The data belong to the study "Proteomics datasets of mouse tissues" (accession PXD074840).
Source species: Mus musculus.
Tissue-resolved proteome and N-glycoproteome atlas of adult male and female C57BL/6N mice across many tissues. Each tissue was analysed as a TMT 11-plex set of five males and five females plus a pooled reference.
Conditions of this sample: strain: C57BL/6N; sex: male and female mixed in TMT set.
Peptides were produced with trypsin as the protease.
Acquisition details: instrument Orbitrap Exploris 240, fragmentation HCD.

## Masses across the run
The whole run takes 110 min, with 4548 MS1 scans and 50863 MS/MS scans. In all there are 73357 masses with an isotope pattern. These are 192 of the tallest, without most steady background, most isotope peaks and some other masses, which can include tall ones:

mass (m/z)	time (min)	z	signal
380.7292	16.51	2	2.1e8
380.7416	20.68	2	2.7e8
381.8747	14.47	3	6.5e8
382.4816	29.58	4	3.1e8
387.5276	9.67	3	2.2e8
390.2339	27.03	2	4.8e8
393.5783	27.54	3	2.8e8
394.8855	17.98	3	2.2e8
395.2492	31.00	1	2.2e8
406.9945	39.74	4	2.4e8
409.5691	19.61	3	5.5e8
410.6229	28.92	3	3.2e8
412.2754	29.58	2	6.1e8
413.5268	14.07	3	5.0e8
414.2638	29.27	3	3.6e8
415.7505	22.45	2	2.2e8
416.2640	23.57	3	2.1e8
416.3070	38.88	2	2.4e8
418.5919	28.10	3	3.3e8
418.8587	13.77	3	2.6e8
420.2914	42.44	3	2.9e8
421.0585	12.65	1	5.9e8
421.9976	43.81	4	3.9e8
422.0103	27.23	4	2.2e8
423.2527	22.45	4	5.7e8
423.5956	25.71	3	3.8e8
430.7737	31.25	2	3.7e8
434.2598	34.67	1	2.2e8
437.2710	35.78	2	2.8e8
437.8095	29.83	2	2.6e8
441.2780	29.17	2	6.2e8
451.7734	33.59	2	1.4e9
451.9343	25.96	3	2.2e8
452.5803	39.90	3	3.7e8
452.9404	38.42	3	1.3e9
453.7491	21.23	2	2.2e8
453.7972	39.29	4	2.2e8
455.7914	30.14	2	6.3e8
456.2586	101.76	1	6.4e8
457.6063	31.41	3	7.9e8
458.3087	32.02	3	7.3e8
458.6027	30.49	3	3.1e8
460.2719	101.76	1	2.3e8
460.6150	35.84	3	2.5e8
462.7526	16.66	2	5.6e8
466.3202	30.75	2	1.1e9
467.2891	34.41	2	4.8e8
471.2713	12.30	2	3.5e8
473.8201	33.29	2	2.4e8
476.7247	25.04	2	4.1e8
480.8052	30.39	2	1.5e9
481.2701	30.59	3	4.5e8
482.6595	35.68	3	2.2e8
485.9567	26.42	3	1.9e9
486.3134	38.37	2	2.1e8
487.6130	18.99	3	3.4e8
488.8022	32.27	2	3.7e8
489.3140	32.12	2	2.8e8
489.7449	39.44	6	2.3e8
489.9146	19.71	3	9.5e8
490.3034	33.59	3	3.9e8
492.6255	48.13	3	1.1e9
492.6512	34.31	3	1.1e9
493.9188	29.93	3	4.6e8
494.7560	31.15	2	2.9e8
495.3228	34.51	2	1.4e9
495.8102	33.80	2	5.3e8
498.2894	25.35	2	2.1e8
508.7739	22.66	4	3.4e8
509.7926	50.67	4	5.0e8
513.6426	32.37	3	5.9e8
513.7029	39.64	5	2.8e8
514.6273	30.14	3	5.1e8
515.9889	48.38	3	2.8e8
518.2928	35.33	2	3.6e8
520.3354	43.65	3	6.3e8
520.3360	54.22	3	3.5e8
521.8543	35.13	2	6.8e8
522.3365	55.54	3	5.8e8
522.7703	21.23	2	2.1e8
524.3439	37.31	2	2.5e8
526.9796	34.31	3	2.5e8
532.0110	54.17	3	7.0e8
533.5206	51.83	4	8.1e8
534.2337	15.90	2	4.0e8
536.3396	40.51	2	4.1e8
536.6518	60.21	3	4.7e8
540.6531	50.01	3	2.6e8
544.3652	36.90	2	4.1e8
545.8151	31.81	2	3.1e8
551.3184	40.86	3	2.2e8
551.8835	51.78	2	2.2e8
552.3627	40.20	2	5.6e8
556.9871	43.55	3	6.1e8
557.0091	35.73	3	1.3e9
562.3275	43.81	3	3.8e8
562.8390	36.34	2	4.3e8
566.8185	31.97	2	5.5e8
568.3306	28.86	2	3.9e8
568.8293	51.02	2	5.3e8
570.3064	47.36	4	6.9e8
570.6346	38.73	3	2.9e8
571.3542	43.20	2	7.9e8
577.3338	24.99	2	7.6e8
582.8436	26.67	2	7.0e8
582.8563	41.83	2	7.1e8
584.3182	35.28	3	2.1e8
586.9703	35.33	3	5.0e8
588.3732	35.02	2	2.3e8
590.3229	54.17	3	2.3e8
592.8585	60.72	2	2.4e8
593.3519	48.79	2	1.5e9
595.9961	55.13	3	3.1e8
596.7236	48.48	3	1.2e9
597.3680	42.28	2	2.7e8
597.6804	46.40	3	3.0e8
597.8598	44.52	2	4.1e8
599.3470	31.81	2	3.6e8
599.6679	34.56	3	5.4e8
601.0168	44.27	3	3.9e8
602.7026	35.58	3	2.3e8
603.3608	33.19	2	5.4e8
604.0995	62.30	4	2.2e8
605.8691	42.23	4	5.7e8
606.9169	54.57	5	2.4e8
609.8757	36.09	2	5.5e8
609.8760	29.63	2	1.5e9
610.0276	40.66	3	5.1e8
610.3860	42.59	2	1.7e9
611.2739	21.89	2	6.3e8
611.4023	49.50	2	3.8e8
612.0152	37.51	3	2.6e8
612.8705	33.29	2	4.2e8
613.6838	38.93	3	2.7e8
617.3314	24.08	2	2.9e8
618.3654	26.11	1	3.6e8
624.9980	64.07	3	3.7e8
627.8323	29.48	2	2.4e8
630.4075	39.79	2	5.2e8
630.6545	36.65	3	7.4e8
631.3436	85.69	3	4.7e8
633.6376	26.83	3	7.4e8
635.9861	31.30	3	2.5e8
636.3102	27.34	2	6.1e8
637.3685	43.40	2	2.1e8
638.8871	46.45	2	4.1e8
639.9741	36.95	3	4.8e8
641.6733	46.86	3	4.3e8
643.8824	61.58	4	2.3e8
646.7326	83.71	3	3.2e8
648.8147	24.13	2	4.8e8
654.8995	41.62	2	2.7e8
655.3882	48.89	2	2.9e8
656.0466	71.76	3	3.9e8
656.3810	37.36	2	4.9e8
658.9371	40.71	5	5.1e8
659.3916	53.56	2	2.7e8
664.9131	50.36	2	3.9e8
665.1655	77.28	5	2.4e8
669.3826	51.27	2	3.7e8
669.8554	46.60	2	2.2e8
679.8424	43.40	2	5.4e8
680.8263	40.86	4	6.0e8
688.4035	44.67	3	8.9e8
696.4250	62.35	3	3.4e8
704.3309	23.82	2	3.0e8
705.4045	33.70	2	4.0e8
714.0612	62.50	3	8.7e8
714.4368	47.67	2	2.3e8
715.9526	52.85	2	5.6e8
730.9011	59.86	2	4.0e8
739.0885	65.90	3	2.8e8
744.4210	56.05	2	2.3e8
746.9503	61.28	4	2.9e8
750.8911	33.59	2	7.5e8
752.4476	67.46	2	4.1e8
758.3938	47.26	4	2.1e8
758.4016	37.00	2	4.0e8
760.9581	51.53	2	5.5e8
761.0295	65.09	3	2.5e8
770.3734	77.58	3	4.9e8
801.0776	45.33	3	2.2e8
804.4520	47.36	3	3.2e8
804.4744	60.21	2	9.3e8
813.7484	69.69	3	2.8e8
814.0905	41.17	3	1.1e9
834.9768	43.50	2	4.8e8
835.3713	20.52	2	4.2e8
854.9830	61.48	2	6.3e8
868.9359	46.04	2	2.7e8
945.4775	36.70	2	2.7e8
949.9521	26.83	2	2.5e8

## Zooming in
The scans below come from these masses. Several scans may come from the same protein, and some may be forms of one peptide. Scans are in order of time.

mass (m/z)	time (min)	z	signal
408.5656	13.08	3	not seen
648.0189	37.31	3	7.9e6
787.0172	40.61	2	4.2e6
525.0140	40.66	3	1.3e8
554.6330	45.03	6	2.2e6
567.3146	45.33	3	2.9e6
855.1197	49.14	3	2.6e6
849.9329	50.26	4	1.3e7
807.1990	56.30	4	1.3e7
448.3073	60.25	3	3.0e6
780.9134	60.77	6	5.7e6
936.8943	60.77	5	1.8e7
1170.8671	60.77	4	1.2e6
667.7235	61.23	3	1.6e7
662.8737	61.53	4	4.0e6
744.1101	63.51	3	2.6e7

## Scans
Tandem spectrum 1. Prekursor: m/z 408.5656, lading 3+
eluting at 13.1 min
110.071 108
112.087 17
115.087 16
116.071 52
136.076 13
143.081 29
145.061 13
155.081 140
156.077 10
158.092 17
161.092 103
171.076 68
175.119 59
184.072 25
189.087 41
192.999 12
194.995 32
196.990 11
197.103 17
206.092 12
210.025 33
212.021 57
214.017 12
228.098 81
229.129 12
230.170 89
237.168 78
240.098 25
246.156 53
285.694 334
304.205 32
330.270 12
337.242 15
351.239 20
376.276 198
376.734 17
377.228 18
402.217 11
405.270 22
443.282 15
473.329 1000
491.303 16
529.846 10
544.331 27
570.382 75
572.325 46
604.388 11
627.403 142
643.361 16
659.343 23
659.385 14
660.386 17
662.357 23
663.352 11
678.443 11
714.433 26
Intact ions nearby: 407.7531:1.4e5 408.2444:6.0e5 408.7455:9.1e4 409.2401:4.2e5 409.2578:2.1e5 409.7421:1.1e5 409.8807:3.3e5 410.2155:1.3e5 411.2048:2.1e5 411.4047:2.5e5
Ranked matches: unknown

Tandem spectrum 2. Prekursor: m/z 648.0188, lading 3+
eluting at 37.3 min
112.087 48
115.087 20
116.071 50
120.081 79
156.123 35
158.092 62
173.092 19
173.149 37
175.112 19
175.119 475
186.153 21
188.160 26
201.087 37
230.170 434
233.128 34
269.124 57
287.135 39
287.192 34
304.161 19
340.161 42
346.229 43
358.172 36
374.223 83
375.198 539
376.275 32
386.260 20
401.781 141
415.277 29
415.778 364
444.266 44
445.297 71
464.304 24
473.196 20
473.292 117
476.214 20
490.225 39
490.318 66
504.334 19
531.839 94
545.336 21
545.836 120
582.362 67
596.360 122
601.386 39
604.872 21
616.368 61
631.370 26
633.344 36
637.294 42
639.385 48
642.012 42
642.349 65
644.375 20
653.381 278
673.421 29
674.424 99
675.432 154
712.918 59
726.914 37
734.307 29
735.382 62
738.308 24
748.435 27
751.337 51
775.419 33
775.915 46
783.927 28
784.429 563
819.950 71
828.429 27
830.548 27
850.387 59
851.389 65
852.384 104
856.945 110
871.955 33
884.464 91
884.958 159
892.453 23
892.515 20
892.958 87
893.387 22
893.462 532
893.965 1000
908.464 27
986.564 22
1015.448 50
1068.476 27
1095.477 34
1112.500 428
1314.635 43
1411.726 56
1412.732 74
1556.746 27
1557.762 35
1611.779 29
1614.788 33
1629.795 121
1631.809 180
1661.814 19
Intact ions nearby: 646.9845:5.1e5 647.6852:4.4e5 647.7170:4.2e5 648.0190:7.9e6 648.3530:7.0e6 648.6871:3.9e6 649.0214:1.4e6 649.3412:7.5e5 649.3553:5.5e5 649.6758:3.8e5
Ranked matches:
* [+229.1629]-GSVK[+229.1629]PYTNFDAER - confident
From: Annexin A2 (Anxa2, P07356)
Identified fragments: [(112.087, "immonium R-NH3"), (120.081, "immonium F"), (158.092, "y1-NH3"), (173.092, "internal AE-CO"), (175.119, "y1"), (201.087, "internal AE"), (230.170, "tag ion"), (287.135, "y2-NH3"), (287.192, "b1"), (304.161, "y2"), (346.229, "a2"), (358.172, "y3-NH3"), (374.223, "b2"), (375.198, "y3"), (415.778, "b4^2+"), (445.297, "a3"), (464.304, "b5^2+"), (473.196, "y4-NH3"), (473.292, "b3"), (476.214, "internal PYTN"), (490.225, "y4"), (545.836, "b6^2+"), (596.360, "b7^2+"), (637.294, "y5"), (642.012, "parent-H2O^3+"), (642.349, "parent-NH3^3+"), (644.375, "b8-H2O^2+"), (653.381, "b8^2+"), (726.914, "b9^2+"), (734.307, "y6-NH3"), (735.382, "y10^2+"), (738.308, "internal PYTNFD"), (751.337, "y6"), (775.419, "b10-H2O^2+"), (775.915, "b10-NH3^2+"), (784.429, "b10^2+"), (819.950, "b11^2+"), (828.429, "y12^2+"), (830.548, "b4"), (852.384, "y7"), (884.464, "b12^2+"), (884.958, "b12^2+ 13C"), (1015.448, "y8"), (1095.477, "y9-NH3"), (1112.500, "y9")]

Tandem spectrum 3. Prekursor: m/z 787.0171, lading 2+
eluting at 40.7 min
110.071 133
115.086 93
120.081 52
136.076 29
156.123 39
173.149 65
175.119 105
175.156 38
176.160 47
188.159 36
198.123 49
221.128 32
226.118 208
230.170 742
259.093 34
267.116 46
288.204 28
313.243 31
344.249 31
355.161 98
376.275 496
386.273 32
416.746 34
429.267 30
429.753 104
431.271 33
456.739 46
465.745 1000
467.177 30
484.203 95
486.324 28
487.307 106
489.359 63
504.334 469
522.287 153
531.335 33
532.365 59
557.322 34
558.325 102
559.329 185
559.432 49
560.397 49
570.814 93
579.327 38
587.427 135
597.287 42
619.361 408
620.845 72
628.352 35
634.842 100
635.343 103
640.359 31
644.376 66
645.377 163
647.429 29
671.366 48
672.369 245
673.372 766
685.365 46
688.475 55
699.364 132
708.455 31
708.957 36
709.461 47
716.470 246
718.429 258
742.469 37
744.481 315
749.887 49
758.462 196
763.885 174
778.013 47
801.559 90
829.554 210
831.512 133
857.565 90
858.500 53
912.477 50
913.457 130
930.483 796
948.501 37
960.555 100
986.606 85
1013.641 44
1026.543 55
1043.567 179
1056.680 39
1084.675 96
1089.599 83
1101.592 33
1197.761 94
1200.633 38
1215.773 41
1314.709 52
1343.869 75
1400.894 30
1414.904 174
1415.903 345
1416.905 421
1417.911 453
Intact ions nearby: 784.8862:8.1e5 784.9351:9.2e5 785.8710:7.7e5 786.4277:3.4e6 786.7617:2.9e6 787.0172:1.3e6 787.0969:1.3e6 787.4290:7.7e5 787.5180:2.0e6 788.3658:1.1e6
Ranked matches:
* [+229.1629]-K[+229.1629]ELPSALK[+229.1629] - confident
From: Annexin A2 (Anxa2, P07356)
Identified fragments: [(230.170, "tag ion"), (376.275, "y1"), (489.359, "y2"), (559.432, "a1"), (560.397, "y3"), (587.427, "b1"), (647.429, "y4"), (688.475, "a2"), (716.470, "b2"), (744.481, "y5"), (778.013, "parent-H2O^2+"), (801.559, "a3"), (829.554, "b3"), (857.565, "y6"), (986.606, "y7"), (1013.641, "b5"), (1056.680, "a6"), (1084.675, "b6"), (1197.761, "b7")]

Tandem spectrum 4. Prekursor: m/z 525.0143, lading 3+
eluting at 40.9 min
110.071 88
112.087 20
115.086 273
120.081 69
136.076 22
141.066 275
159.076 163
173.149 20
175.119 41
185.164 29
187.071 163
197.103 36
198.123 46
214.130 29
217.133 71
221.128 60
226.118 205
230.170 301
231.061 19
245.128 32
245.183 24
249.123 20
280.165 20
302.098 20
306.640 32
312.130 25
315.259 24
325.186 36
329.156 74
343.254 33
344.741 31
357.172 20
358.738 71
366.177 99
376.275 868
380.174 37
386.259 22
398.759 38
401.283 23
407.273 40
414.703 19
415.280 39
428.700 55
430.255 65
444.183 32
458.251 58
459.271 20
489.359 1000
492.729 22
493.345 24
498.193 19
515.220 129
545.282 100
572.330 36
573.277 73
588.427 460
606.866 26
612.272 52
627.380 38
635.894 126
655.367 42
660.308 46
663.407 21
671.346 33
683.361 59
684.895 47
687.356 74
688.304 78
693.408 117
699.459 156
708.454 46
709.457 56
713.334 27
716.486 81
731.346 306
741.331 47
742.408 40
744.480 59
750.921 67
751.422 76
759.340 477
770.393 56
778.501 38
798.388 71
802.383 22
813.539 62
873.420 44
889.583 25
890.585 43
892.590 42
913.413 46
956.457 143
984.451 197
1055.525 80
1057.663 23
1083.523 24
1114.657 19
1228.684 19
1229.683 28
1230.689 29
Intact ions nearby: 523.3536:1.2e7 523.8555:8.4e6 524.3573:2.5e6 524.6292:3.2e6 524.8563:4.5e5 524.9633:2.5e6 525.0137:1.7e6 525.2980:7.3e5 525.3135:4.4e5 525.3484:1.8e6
Same neutral mass as scan 3, at another charge and at about the same time. Shared peaks include scan 3's y1, y2 and y5.
Ranked matches:
* [+229.1629]-K[+229.1629]ELPSALK[+229.1629] - probable
From: Annexin A2 (Anxa2, P07356)
Identified fragments: [(230.170, "tag ion"), (245.183, "y2^2+"), (358.738, "b2^2+"), (376.275, "y1"), (415.280, "b3^2+"), (489.359, "y2"), (744.480, "y5")]

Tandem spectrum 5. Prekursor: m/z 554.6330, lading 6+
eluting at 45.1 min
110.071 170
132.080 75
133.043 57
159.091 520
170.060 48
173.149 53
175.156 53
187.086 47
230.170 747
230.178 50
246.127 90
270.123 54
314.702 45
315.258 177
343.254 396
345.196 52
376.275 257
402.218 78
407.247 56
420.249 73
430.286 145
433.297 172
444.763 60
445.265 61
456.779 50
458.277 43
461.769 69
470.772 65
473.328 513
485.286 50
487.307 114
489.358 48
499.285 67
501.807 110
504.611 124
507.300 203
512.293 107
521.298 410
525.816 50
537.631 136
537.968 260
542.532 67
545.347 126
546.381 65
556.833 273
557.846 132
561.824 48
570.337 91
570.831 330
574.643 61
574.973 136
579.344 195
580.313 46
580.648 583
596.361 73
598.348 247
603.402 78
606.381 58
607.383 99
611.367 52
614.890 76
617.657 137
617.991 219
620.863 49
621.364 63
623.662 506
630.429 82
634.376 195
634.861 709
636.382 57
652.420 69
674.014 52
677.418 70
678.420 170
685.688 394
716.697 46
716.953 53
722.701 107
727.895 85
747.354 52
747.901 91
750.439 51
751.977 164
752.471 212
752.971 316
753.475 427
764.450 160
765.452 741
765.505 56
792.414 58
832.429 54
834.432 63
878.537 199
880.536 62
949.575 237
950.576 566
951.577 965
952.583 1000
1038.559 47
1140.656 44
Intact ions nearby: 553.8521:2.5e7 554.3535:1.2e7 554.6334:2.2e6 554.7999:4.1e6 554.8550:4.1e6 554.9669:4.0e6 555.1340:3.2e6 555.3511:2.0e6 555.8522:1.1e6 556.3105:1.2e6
Ranked matches:
* [+229.1629]-EIRPNTTVQWEEVC[+57.0215]RPWVSGHRK[+229.1629] - confident
From: Coagulation factor XIII A chain (F13a1, Q8BH61)
Identified fragments: [(110.071, "immonium H"), (133.043, "immonium C(cam)"), (159.091, "immonium W"), (230.170, "tag ion"), (314.702, "b3^2+"), (376.275, "y1"), (407.247, "y5^2+"), (420.249, "b5^2+"), (456.779, "y6^2+"), (461.769, "b6-H2O^2+"), (470.772, "b6^2+"), (504.611, "y10^3+"), (512.293, "b7-H2O^2+"), (521.298, "b7^2+"), (537.631, "y11^3+"), (537.968, "y11^3+ 13C"), (561.824, "b8-H2O^2+"), (570.831, "b8^2+"), (580.648, "y12^3+"), (598.348, "y8^2+"), (611.367, "b3-NH3"), (623.662, "y13^3+"), (634.861, "b9^2+"), (685.688, "y14^3+"), (727.895, "b10^2+"), (747.901, "y10-NH3^2+"), (792.414, "b11^2+"), (1140.656, "b8")]

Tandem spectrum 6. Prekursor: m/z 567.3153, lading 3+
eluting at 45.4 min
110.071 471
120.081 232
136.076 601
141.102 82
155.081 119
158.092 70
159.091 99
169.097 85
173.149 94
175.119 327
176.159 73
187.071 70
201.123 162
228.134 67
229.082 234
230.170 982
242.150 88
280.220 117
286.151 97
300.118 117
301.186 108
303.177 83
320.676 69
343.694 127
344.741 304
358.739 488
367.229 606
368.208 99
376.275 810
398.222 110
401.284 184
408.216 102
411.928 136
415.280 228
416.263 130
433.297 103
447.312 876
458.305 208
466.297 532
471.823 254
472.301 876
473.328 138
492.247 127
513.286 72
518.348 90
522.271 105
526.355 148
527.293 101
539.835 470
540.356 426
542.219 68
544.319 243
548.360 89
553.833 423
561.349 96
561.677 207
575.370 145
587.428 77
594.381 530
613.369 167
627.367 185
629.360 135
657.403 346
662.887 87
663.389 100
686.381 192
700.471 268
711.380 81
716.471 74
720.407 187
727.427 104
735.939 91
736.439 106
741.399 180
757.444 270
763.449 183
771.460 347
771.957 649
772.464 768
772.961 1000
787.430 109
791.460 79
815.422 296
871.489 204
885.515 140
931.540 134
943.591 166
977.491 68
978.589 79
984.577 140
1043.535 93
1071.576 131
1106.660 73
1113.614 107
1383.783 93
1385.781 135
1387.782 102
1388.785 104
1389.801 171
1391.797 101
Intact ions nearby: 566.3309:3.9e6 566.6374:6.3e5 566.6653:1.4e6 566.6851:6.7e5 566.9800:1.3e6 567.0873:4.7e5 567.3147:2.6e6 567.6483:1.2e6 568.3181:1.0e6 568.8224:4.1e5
Ranked matches:
* [+229.1629]-HVYGELDLQIQR - confident
From: Coagulation factor XIII A chain (F13a1, Q8BH61)
Identified fragments: [(110.071, "immonium H"), (136.076, "immonium Y"), (158.092, "y1-NH3"), (175.119, "y1"), (230.170, "tag ion"), (286.151, "y2-NH3"), (303.177, "y2"), (343.694, "b4^2+"), (367.229, "b1"), (408.216, "b5^2+"), (416.263, "y3"), (466.297, "b2"), (522.271, "b7^2+"), (527.293, "y4-NH3"), (544.319, "y4"), (629.360, "b3"), (657.403, "y5"), (686.381, "b4"), (787.430, "a5"), (815.422, "b5"), (885.515, "y7"), (1043.535, "b7"), (1071.576, "y9")]
Probable co-eluting peptide: [+229.1629]-K[+229.1629]ELNYFAK[+229.1629] (3+), giving y1 376.275, y2 447.312, y3 594.381, b2 716.471, y4 757.444, y5 871.489, b4 943.591, y6 984.577, b5 1106.660, y7 1113.614

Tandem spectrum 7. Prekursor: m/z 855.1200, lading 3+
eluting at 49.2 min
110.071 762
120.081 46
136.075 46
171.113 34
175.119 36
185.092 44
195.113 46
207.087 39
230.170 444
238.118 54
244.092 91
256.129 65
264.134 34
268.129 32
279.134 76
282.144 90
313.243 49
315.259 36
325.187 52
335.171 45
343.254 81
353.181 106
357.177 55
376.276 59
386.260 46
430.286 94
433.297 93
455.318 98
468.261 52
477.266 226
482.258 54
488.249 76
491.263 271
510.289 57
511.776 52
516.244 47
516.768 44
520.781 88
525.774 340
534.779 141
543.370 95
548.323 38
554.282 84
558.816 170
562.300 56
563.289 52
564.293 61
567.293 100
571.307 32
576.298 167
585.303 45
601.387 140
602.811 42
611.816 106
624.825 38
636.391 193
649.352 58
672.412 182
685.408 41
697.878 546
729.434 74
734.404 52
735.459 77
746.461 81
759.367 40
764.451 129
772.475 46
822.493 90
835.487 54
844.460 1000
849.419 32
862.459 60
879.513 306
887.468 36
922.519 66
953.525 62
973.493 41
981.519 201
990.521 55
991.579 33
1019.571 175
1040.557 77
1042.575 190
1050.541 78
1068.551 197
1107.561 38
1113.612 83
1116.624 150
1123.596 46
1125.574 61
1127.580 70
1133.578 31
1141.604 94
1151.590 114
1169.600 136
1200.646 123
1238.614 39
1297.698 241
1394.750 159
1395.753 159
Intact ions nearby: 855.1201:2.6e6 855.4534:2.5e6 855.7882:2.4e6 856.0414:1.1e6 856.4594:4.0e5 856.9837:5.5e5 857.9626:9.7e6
Ranked matches:
* [+229.1629]-LSLEGDHSTPPSAYGSVK[+229.1629]PY - confident
From: Annexin A2 (Anxa2, P07356)
Identified fragments: [(110.071, "immonium H"), (136.075, "immonium Y"), (185.092, "internal PS"), (195.113, "internal PP"), (230.170, "tag ion"), (238.118, "internal PSA-H2O"), (256.129, "internal PSA"), (264.134, "internal PPS-H2O"), (279.134, "y2"), (282.144, "internal PPS"), (315.259, "a1"), (343.254, "b1"), (353.181, "internal PPSA"), (430.286, "b2"), (455.318, "internal K[+229.1629]P"), (482.258, "b7-H2O^2+"), (491.263, "b7^2+"), (516.244, "internal PPSAY"), (525.774, "b8-H2O^2+"), (534.779, "b8^2+"), (543.370, "b3"), (576.298, "b9-H2O^2+"), (585.303, "b9^2+"), (601.387, "internal GSVK[+229.1629]"), (624.825, "b10-H2O^2+"), (636.391, "y3"), (649.352, "y10^2+"), (672.412, "b4"), (697.878, "y11^2+"), (729.434, "b5"), (735.459, "y4"), (822.493, "y5"), (844.460, "b6"), (879.513, "y6"), (953.525, "a7"), (981.519, "b7"), (1040.557, "a8"), (1042.575, "y7"), (1050.541, "b8-H2O"), (1068.551, "b8"), (1113.612, "y8"), (1141.604, "a9"), (1151.590, "b9-H2O"), (1169.600, "b9"), (1200.646, "y9"), (1297.698, "y10"), (1394.750, "y11"), (1395.753, "y11 13C")]

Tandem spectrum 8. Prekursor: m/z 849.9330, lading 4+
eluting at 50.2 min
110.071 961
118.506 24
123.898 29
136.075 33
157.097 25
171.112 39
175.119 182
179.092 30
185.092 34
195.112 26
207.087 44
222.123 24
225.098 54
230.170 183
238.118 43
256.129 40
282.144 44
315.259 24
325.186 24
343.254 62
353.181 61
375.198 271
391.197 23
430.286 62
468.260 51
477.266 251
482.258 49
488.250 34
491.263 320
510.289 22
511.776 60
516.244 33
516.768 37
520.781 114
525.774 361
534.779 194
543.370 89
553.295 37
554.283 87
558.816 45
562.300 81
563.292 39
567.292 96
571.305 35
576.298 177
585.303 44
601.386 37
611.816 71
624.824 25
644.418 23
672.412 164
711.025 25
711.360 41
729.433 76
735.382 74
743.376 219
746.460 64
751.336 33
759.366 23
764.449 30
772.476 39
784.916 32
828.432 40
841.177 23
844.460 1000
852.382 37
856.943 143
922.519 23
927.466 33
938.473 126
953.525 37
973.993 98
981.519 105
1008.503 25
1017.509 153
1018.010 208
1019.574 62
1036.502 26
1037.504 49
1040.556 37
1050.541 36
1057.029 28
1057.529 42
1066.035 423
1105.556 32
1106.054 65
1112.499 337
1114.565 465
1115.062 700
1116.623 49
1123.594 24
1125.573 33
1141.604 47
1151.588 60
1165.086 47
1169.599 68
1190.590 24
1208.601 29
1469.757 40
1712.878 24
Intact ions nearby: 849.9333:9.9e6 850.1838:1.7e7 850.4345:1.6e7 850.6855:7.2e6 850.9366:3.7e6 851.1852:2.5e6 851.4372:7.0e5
Compared with scan 7, the neutral mass is about 833.36 Da heavier. Recurring here: that scan's b4, b5, b6, b7, b7^2+, b8^2+, b9 and b9^2+. Moved by the same mass, divided by the ion's charge: that scan's y2 to 1112.499 (y9 here), y3 to 1469.757 (y10 here), y6 to 1712.878 (y13 here), y10^2+ to 1066.035 (y17^2+ here), y11^2+ to 1114.565 (y18^2+ here).
Ranked matches:
* [+229.1629]-LSLEGDHSTPPSAYGSVK[+229.1629]PYTNFDAER - confident
From: Annexin A2 (Anxa2, P07356)
Identified fragments: [(110.071, "immonium H"), (136.075, "immonium Y"), (157.097, "internal PS-CO"), (175.119, "y1"), (185.092, "internal PS"), (195.112, "internal PP"), (207.087, "internal HS-H2O"), (225.098, "internal HS"), (230.170, "tag ion"), (238.118, "internal PSA-H2O"), (256.129, "internal PSA"), (282.144, "internal PPS"), (315.259, "a1"), (343.254, "b1"), (353.181, "internal PPSA"), (375.198, "y3"), (430.286, "b2"), (482.258, "b7-H2O^2+"), (491.263, "b7^2+"), (516.244, "internal PPSAY"), (525.774, "b8-H2O^2+"), (534.779, "b8^2+"), (543.370, "b3"), (576.298, "b9-H2O^2+"), (585.303, "b9^2+"), (601.386, "internal GSVK[+229.1629]"), (624.824, "b10-H2O^2+"), (644.418, "a4"), (672.412, "b4"), (711.025, "y17^3+"), (711.360, "y17^3+ 13C"), (729.433, "b5"), (735.382, "y10^2+"), (743.376, "y18^3+"), (751.336, "y6"), (784.916, "y11^2+"), (828.432, "y12^2+"), (844.460, "b6"), (852.382, "y7"), (856.943, "y13^2+"), (938.473, "y14^2+"), (953.525, "a7"), (973.993, "y15^2+"), (981.519, "b7"), (1008.503, "y16-H2O^2+"), (1017.509, "y16^2+"), (1018.010, "y16^2+ 13C"), (1050.541, "b8-H2O"), (1057.029, "y17-H2O^2+"), (1057.529, "y17-NH3^2+"), (1066.035, "y17^2+"), (1105.556, "y18-H2O^2+"), (1106.054, "y18-NH3^2+"), (1112.499, "y9"), (1114.565, "y18^2+"), (1115.062, "y18^2+ 13C"), (1141.604, "a9"), (1151.588, "b9-H2O"), (1165.086, "y19^2+"), (1169.599, "b9"), (1208.601, "y20^2+"), (1469.757, "y10"), (1712.878, "y13")]

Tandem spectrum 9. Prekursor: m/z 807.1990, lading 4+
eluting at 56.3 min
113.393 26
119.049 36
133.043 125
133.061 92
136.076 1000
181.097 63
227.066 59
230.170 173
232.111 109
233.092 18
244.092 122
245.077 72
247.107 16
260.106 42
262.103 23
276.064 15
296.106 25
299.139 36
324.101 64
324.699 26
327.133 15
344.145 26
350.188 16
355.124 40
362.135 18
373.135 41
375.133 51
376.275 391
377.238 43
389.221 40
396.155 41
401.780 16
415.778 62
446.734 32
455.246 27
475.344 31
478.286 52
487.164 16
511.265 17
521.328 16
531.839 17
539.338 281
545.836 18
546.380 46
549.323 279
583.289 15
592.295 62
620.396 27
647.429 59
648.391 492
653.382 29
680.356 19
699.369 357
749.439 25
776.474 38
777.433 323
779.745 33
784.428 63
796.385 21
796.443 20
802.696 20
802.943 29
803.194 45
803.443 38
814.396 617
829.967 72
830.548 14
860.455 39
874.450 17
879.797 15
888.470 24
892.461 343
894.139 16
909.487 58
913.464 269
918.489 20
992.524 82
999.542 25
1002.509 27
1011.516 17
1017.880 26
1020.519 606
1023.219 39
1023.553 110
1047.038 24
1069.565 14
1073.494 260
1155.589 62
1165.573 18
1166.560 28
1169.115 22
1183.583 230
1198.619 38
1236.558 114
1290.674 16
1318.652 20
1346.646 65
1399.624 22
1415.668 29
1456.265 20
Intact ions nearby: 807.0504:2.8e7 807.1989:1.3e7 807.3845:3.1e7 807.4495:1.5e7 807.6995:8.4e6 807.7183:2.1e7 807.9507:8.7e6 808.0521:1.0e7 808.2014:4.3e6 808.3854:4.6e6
Against scan 2, this peptide measures about 1283.73 Da heavier. Shared peaks include scan 2's b4, b4^2+, b6^2+, b8^2+ and b10^2+.
Ranked matches:
* [+229.1629]-GSVK[+229.1629]PYTNFDAERDALNIETAVK[+229.1629] - confident
From: Annexin A2 (Anxa2, P07356)
Identified fragments: [(136.076, "immonium Y"), (230.170, "tag ion"), (376.275, "y1"), (415.778, "b4^2+"), (475.344, "y2"), (545.836, "b6^2+"), (546.380, "y3"), (647.429, "y4"), (653.382, "b8^2+"), (680.356, "b14^3+"), (776.474, "y5"), (779.745, "b17^3+"), (784.428, "b10^2+"), (802.696, "parent-H2O^4+"), (802.943, "parent-NH3^4+"), (803.194, "parent-NH3^4+ 13C"), (803.443, "parent-NH3^4+ 13C2"), (829.967, "y13^2+"), (830.548, "b4"), (860.455, "b19^3+"), (894.139, "b20^3+"), (1011.516, "b14-NH3^2+"), (1047.038, "b15-NH3^2+"), (1169.115, "b17^2+"), (1198.619, "y19^2+")]

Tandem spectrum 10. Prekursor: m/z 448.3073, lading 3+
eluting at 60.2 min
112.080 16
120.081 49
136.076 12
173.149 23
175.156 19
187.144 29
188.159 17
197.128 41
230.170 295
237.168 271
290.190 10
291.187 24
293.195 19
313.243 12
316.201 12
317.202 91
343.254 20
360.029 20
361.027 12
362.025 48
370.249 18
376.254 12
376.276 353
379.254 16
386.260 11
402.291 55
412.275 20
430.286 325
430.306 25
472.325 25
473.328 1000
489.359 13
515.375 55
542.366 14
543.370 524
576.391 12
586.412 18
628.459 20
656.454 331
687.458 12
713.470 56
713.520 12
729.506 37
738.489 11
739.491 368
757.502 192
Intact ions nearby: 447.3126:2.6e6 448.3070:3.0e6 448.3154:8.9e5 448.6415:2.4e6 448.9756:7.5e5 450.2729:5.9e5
Ranked matches:
* [+229.1629]-SIILTIPK[+229.1629] - confident
From: Coagulation factor XIII A chain (F13a1, Q8BH61)
Identified fragments: [(230.170, "tag ion"), (237.168, "y2^2+"), (317.202, "b1"), (376.276, "y1"), (402.291, "a2"), (412.275, "b2-H2O"), (430.286, "b2"), (473.328, "y2"), (515.375, "a3"), (543.370, "b3"), (586.412, "y3"), (628.459, "a4"), (656.454, "b4"), (687.458, "y4"), (729.506, "a5"), (739.491, "b5-H2O"), (757.502, "b5")]

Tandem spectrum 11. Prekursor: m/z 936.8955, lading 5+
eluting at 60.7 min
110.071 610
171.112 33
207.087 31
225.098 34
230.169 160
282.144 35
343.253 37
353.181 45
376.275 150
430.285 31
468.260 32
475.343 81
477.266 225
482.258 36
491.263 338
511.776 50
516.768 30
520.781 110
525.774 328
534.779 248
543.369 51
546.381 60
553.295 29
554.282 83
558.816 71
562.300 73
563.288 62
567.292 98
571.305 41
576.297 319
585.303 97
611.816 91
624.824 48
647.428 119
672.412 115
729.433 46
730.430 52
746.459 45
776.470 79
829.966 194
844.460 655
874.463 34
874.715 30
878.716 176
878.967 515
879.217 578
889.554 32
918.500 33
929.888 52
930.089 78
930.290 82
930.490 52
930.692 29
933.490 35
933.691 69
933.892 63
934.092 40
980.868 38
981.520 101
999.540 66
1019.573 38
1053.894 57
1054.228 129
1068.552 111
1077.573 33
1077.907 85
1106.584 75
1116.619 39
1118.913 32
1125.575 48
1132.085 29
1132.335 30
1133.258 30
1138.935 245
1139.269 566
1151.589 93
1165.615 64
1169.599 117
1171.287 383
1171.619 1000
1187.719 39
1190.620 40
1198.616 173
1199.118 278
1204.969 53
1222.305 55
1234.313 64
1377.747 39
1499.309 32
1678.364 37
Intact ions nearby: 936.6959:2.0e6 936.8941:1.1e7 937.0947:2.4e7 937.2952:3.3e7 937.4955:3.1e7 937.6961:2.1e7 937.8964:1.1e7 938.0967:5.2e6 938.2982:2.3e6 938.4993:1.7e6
Against scan 8, the neutral mass is about 1283.74 Da heavier. Shared peaks include that scan's b4, b5, b6, b7, b7^2+, b8^2+, b9 and b9^2+. Shifted by that mass, divided by the ion's charge: that scan's y17^3+ to 1138.935 (y27^3+ here), y18^3+ to 1171.287 (y28^3+ here).
Ranked matches:
* [+229.1629]-LSLEGDHSTPPSAYGSVK[+229.1629]PYTNFDAERDALNIETAVK[+229.1629] - confident
From: Annexin A2 (Anxa2, P07356)
Identified fragments: [(110.071, "immonium H"), (171.112, "internal AV"), (207.087, "internal HS-H2O"), (225.098, "internal HS"), (230.169, "tag ion"), (282.144, "internal PPS"), (343.253, "b1"), (353.181, "internal PPSA"), (376.275, "y1"), (430.285, "b2"), (475.343, "y2"), (482.258, "b7-H2O^2+"), (491.263, "b7^2+"), (525.774, "b8-H2O^2+"), (534.779, "b8^2+"), (543.369, "b3"), (546.381, "y3"), (576.297, "b9-H2O^2+"), (585.303, "b9^2+"), (624.824, "b10-H2O^2+"), (647.428, "y4"), (672.412, "b4"), (729.433, "b5"), (776.470, "y5"), (829.966, "y13^2+"), (844.460, "b6"), (878.967, "y14-NH3^2+"), (889.554, "y6"), (918.500, "y20^3+"), (933.490, "parent-NH3^5+"), (933.691, "parent-NH3^5+ 13C"), (933.892, "parent-NH3^5+ 13C2"), (934.092, "parent-NH3^5+ 13C3"), (981.520, "b7"), (999.540, "y23^3+"), (1053.894, "y24^3+"), (1054.228, "y24^3+ 13C"), (1068.552, "b8"), (1077.573, "y25^3+"), (1077.907, "y25^3+ 13C"), (1106.584, "y26^3+"), (1138.935, "y27^3+"), (1139.269, "y27^3+ 13C"), (1151.589, "b9-H2O"), (1169.599, "b9"), (1171.287, "y28^3+"), (1171.619, "y28^3+ 13C"), (1187.719, "y9"), (1198.616, "y19^2+"), (1199.118, "y19^2+ 13C"), (1204.969, "y29^3+")]

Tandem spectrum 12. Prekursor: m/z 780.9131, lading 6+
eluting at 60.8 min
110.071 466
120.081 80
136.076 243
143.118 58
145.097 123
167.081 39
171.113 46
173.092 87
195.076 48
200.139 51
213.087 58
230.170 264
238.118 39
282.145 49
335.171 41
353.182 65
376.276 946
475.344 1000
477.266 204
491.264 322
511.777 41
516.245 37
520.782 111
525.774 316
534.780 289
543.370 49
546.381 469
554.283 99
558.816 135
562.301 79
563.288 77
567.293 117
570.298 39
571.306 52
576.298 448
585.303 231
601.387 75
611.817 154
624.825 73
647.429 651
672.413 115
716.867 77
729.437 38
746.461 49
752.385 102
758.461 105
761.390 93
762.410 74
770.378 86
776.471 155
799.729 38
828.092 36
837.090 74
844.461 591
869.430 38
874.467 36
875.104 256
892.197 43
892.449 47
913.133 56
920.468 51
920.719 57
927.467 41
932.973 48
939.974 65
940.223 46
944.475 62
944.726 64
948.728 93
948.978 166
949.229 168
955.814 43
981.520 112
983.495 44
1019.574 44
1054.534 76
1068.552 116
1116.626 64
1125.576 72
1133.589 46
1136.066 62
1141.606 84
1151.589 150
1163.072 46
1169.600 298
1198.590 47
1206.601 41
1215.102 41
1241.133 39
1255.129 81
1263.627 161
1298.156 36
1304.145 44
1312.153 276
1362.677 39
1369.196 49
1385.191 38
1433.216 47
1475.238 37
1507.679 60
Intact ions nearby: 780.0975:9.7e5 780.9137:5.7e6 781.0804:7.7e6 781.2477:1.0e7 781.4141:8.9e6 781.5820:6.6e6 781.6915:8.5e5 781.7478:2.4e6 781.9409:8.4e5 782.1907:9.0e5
The same neutral mass as scan 11, in a different charge state and at about the same time. Recurring here: scan 11's b8^2+, b9, b9^2+, y1, y2, y3, y4 and y5.
Ranked matches:
* [+229.1629]-LSLEGDHSTPPSAYGSVK[+229.1629]PYTNFDAERDALNIETAVK[+229.1629] - probable
From: Annexin A2 (Anxa2, P07356)
Identified fragments: [(110.071, "immonium H"), (120.081, "immonium F"), (136.076, "immonium Y"), (143.118, "internal AV-CO"), (145.097, "internal TA-CO"), (171.113, "internal AV"), (173.092, "internal TA"), (230.170, "tag ion"), (282.145, "internal PPS"), (353.182, "internal PPSA"), (376.276, "y1"), (475.344, "y2"), (491.264, "b7^2+"), (516.245, "internal PPSAY"), (525.774, "b8-H2O^2+"), (534.780, "b8^2+"), (543.370, "b3"), (546.381, "y3"), (576.298, "b9-H2O^2+"), (585.303, "b9^2+"), (601.387, "internal GSVK[+229.1629]"), (624.825, "b10-H2O^2+"), (647.429, "y4"), (672.413, "b4"), (716.867, "b12-H2O^2+"), (729.437, "b5"), (752.385, "b13-H2O^2+"), (758.461, "y5-H2O"), (761.390, "b13^2+"), (762.410, "b18^3+"), (776.471, "y5"), (844.461, "b6"), (981.520, "b7"), (1068.552, "b8"), (1141.606, "a9"), (1151.589, "b9-H2O"), (1169.600, "b9")]

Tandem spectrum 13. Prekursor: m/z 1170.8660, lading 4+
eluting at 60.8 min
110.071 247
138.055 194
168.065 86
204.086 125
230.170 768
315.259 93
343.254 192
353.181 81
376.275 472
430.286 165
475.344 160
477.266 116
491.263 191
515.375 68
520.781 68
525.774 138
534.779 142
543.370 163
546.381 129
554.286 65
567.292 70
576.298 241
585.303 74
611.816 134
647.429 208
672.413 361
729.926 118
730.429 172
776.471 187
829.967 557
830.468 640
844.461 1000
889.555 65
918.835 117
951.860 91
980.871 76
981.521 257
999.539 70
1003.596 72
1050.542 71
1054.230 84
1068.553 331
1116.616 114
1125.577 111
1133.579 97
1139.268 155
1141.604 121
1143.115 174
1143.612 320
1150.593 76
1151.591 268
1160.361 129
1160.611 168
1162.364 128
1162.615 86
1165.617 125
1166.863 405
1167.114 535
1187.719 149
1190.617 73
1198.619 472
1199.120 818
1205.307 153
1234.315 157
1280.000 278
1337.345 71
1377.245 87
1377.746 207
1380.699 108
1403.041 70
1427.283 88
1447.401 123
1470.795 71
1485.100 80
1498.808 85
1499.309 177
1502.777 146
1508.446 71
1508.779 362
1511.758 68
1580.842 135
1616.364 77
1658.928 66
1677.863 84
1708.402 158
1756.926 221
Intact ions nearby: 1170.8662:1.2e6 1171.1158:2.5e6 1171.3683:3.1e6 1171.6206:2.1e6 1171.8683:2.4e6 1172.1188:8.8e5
Same neutral mass as scan 12, at another charge and at about the same time. Recurring here: that scan's b8, b8^2+, b9^2+, y1, y2, y3, y4 and y5.
Ranked matches:
* [+229.1629]-LSLEGDHSTPPSAYGSVK[+229.1629]PYTNFDAERDALNIETAVK[+229.1629] - confident
From: Annexin A2 (Anxa2, P07356)
Identified fragments: [(110.071, "immonium H"), (230.170, "tag ion"), (315.259, "a1"), (343.254, "b1"), (353.181, "internal PPSA"), (376.275, "y1"), (430.286, "b2"), (475.344, "y2"), (491.263, "b7^2+"), (515.375, "a3"), (525.774, "b8-H2O^2+"), (534.779, "b8^2+"), (543.370, "b3"), (546.381, "y3"), (576.298, "b9-H2O^2+"), (585.303, "b9^2+"), (647.429, "y4"), (672.413, "b4"), (729.926, "y11^2+"), (730.429, "y11^2+ 13C"), (776.471, "y5"), (829.967, "y13^2+"), (830.468, "y13^2+ 13C"), (844.461, "b6"), (889.555, "y6"), (981.521, "b7"), (999.539, "y23^3+"), (1003.596, "y7"), (1050.542, "b8-H2O"), (1068.553, "b8"), (1143.115, "b18^2+"), (1143.612, "b18^2+ 13C"), (1151.591, "b9-H2O"), (1187.719, "y9"), (1198.619, "y19^2+"), (1199.120, "y19^2+ 13C"), (1377.245, "y20^2+"), (1377.746, "y20^2+ 13C"), (1498.808, "y23^2+"), (1499.309, "y23^2+ 13C"), (1511.758, "b24^2+"), (1658.928, "y13"), (1756.926, "y14-NH3")]

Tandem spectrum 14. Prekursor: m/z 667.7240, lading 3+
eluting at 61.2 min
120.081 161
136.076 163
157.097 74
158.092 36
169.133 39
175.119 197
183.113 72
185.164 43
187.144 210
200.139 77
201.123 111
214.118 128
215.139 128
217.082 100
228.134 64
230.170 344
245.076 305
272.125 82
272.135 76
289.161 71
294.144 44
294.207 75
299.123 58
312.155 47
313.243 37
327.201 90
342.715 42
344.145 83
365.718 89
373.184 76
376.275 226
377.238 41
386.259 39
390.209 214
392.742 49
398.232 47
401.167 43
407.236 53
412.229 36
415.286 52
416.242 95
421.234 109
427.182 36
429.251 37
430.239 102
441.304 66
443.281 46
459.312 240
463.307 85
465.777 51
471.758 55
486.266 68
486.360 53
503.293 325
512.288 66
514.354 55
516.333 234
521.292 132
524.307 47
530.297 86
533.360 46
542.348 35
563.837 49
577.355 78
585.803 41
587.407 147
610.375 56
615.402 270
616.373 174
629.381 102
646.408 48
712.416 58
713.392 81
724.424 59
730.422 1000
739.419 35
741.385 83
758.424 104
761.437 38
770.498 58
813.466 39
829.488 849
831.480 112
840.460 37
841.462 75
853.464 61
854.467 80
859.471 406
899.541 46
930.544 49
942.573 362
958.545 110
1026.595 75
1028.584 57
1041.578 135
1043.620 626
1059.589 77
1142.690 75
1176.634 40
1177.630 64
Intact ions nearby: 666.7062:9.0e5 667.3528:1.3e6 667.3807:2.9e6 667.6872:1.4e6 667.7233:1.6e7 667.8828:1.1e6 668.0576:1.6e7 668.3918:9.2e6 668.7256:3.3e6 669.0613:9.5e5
Ranked matches:
* TK[+229.1629]GVDEVTIVNILTNR - confident
From: Annexin A2 (Anxa2, P07356)
Identified fragments: [(157.097, "internal GV"), (158.092, "y1-NH3"), (175.119, "y1"), (183.113, "internal VT-H2O"), (187.144, "internal TI-CO"), (200.139, "internal NI-CO"), (201.123, "internal VT"), (214.118, "internal VN"), (215.139, "internal TI"), (217.082, "internal DE-CO"), (228.134, "internal NI"), (230.170, "tag ion"), (245.076, "internal DE"), (272.125, "internal GVD"), (272.135, "y2-NH3"), (289.161, "y2"), (327.201, "internal IVN"), (344.145, "internal VDE"), (365.718, "b5^2+"), (373.184, "y3-NH3"), (390.209, "y3"), (401.167, "internal GVDE"), (415.286, "internal K[+229.1629]G"), (421.234, "b6-H2O^2+"), (430.239, "b6^2+"), (441.304, "b2-H2O"), (459.312, "b2"), (486.266, "y4-NH3"), (503.293, "y4"), (514.354, "internal K[+229.1629]GV"), (516.333, "b3"), (521.292, "b8-H2O^2+"), (530.297, "b8^2+"), (587.407, "a4"), (615.402, "b4"), (616.373, "y5"), (629.381, "internal K[+229.1629]GVD"), (712.416, "b5-H2O"), (730.422, "b5"), (829.488, "y7"), (831.480, "a6"), (841.462, "b6-H2O"), (859.471, "b6"), (930.544, "a7"), (942.573, "y8"), (958.545, "b7"), (1026.595, "y9-NH3"), (1041.578, "b8-H2O"), (1043.620, "y9"), (1059.589, "b8"), (1142.690, "y10")]

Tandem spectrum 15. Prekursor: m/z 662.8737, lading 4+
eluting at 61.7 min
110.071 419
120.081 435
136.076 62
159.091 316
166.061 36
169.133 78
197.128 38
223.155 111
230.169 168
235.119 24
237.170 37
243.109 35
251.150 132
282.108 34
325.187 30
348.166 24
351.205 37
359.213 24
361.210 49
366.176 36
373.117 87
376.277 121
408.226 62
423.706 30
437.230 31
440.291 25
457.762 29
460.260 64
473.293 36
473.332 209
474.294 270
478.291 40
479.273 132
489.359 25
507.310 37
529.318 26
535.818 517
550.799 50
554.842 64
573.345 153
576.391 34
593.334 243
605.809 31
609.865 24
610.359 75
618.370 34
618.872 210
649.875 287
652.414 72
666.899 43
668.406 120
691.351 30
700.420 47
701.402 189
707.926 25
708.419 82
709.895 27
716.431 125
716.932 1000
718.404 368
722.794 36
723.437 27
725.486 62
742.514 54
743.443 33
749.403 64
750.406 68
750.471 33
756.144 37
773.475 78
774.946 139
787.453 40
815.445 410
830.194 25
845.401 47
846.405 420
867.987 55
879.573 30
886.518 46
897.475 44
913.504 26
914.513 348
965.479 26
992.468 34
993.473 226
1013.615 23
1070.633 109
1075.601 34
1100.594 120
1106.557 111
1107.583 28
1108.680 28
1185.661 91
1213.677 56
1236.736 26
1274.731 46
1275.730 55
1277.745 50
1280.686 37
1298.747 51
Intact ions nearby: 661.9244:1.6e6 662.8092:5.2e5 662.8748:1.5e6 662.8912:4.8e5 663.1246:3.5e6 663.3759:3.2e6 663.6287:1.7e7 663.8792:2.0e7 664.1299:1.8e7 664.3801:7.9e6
Ranked matches:
* [+229.1629]-ETLQNVWIHLDGPGVMRPK[+229.1629] - confident
From: Coagulation factor XIII A chain (F13a1, Q8BH61)
Identified fragments: [(110.071, "immonium H"), (159.091, "immonium W"), (223.155, "internal IH-CO"), (230.169, "tag ion"), (237.170, "y2^2+"), (243.109, "internal QN"), (251.150, "internal IH"), (359.213, "b1"), (366.176, "internal HLD"), (376.277, "y1"), (437.230, "internal WIH"), (460.260, "b2"), (473.332, "y2"), (479.273, "y11^3+"), (507.310, "y7^2+"), (535.818, "y8^2+"), (573.345, "b3"), (593.334, "y9^2+"), (649.875, "y10^2+"), (701.402, "b4"), (709.895, "y11-NH3^2+"), (718.404, "y11^2+"), (743.443, "y4-NH3"), (774.946, "y12^2+"), (787.453, "a5"), (815.445, "b5"), (867.987, "y13^2+"), (886.518, "a6"), (914.513, "b6"), (1013.615, "y7"), (1070.633, "y8"), (1100.594, "b7"), (1185.661, "y9"), (1213.677, "b8"), (1298.747, "y10")]
Probable co-eluting peptide: [+229.1629]-MIPC[+57.0215]DFLIPVQTQHPIRK[+229.1629] (4+), giving b2 474.294, y4 742.514, b5 846.405, y5 879.573, b6 993.473, b7 1106.557, y7 1108.680, y8 1236.736

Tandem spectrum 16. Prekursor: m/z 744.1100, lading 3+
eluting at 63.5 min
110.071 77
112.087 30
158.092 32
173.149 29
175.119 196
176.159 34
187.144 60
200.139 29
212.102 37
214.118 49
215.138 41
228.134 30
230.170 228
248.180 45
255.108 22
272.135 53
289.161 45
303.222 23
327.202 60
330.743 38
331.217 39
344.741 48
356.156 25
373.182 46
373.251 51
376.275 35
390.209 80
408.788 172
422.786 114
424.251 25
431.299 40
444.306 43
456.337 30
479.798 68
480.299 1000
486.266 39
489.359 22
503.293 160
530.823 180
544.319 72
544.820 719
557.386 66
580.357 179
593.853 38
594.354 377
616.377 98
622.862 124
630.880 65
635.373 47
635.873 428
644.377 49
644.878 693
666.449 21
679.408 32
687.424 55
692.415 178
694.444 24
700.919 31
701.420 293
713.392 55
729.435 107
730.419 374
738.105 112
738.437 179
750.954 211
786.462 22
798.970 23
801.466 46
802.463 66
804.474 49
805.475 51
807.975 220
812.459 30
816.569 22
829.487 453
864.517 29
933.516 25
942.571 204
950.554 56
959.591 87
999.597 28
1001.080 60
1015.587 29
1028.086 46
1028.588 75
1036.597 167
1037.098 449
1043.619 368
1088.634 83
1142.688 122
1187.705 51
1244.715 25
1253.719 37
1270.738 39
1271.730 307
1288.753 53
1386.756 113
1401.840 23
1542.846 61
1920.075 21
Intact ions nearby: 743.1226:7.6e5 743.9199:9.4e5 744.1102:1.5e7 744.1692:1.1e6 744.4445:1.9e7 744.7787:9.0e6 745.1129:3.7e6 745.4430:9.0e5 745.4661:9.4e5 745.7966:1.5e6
Against scan 14, the neutral mass is about 229.16 Da heavier. Shared peaks include scan 14's y2, y3, y4, y5, y7, y8, y9 and y10. Shifted by that mass, divided by the ion's charge: scan 14's b5 to 959.591, b5^2+ to 480.299, b6 to 1088.634, b6^2+ to 544.820, b7 to 1187.705.
Ranked matches:
* [+229.1629]-TK[+229.1629]GVDEVTIVNILTNR - confident
From: Annexin A2 (Anxa2, P07356)
Identified fragments: [(112.087, "immonium R-NH3"), (158.092, "y1-NH3"), (175.119, "y1"), (187.144, "internal TI-CO"), (200.139, "internal NI-CO"), (214.118, "internal VN"), (215.138, "internal TI"), (228.134, "internal NI"), (230.170, "tag ion"), (272.135, "y2-NH3"), (289.161, "y2"), (303.222, "a1"), (327.202, "internal IVN"), (331.217, "b1"), (344.741, "b2^2+"), (373.182, "y3-NH3"), (373.251, "b3^2+"), (390.209, "y3"), (422.786, "b4^2+"), (480.299, "b5^2+"), (486.266, "y4-NH3"), (503.293, "y4"), (544.820, "b6^2+"), (594.354, "b7^2+"), (616.377, "y5"), (635.873, "b8-H2O^2+"), (644.878, "b8^2+"), (692.415, "b9-H2O^2+"), (701.420, "b9^2+"), (713.392, "y6-NH3"), (730.419, "y6"), (738.105, "parent-H2O^3+"), (738.437, "parent-NH3^3+"), (750.954, "b10^2+"), (798.970, "b11-H2O^2+"), (807.975, "b11^2+"), (812.459, "y7-NH3"), (829.487, "y7"), (864.517, "b12^2+"), (942.571, "y8"), (950.554, "y15^2+"), (959.591, "b5"), (1043.619, "y9"), (1088.634, "b6"), (1142.688, "y10"), (1187.705, "b7"), (1253.719, "y11-H2O"), (1270.738, "b8-H2O"), (1271.730, "y11"), (1288.753, "b8"), (1386.756, "y12"), (1401.840, "b9"), (1542.846, "y14")]

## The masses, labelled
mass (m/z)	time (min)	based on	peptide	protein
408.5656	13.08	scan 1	no label	-
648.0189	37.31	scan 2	[+229.1629]-GSVK[+229.1629]PYTNFDAER	Anxa2
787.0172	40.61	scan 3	[+229.1629]-K[+229.1629]ELPSALK[+229.1629]	Anxa2
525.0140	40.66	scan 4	[+229.1629]-K[+229.1629]ELPSALK[+229.1629]	Anxa2
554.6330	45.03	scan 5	[+229.1629]-EIRPNTTVQWEEVC[+57.0215]RPWVSGHRK[+229.1629]	F13a1
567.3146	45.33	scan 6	[+229.1629]-HVYGELDLQIQR	F13a1
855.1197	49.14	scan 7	[+229.1629]-LSLEGDHSTPPSAYGSVK[+229.1629]PY	Anxa2
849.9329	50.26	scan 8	[+229.1629]-LSLEGDHSTPPSAYGSVK[+229.1629]PYTNFDAER	Anxa2
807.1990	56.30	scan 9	[+229.1629]-GSVK[+229.1629]PYTNFDAERDALNIETAVK[+229.1629]	Anxa2
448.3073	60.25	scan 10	[+229.1629]-SIILTIPK[+229.1629]	F13a1
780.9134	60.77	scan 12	[+229.1629]-LSLEGDHSTPPSAYGSVK[+229.1629]PYTNFDAERDALNIETAVK[+229.1629]	Anxa2
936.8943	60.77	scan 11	[+229.1629]-LSLEGDHSTPPSAYGSVK[+229.1629]PYTNFDAERDALNIETAVK[+229.1629]	Anxa2
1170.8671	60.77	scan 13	[+229.1629]-LSLEGDHSTPPSAYGSVK[+229.1629]PYTNFDAERDALNIETAVK[+229.1629]	Anxa2
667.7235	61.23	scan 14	TK[+229.1629]GVDEVTIVNILTNR	Anxa2
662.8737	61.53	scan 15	[+229.1629]-ETLQNVWIHLDGPGVMRPK[+229.1629]	F13a1
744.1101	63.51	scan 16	[+229.1629]-TK[+229.1629]GVDEVTIVNILTNR	Anxa2

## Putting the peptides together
- Scans 2, 3, 4, 7, 8, 9, 11, 12, 13, 14 and 16: 7 peptides of Annexin A2 (Anxa2, P07356). These scans cover residues 11-63 and 81-88 of its 339 residues.
- Scans 5, 6, 10 and 15: 4 peptides of Coagulation factor XIII A chain (F13a1, Q8BH61). These scans cover residues 625-632, 659-677, 683-705 and 717-728 of its 732 residues.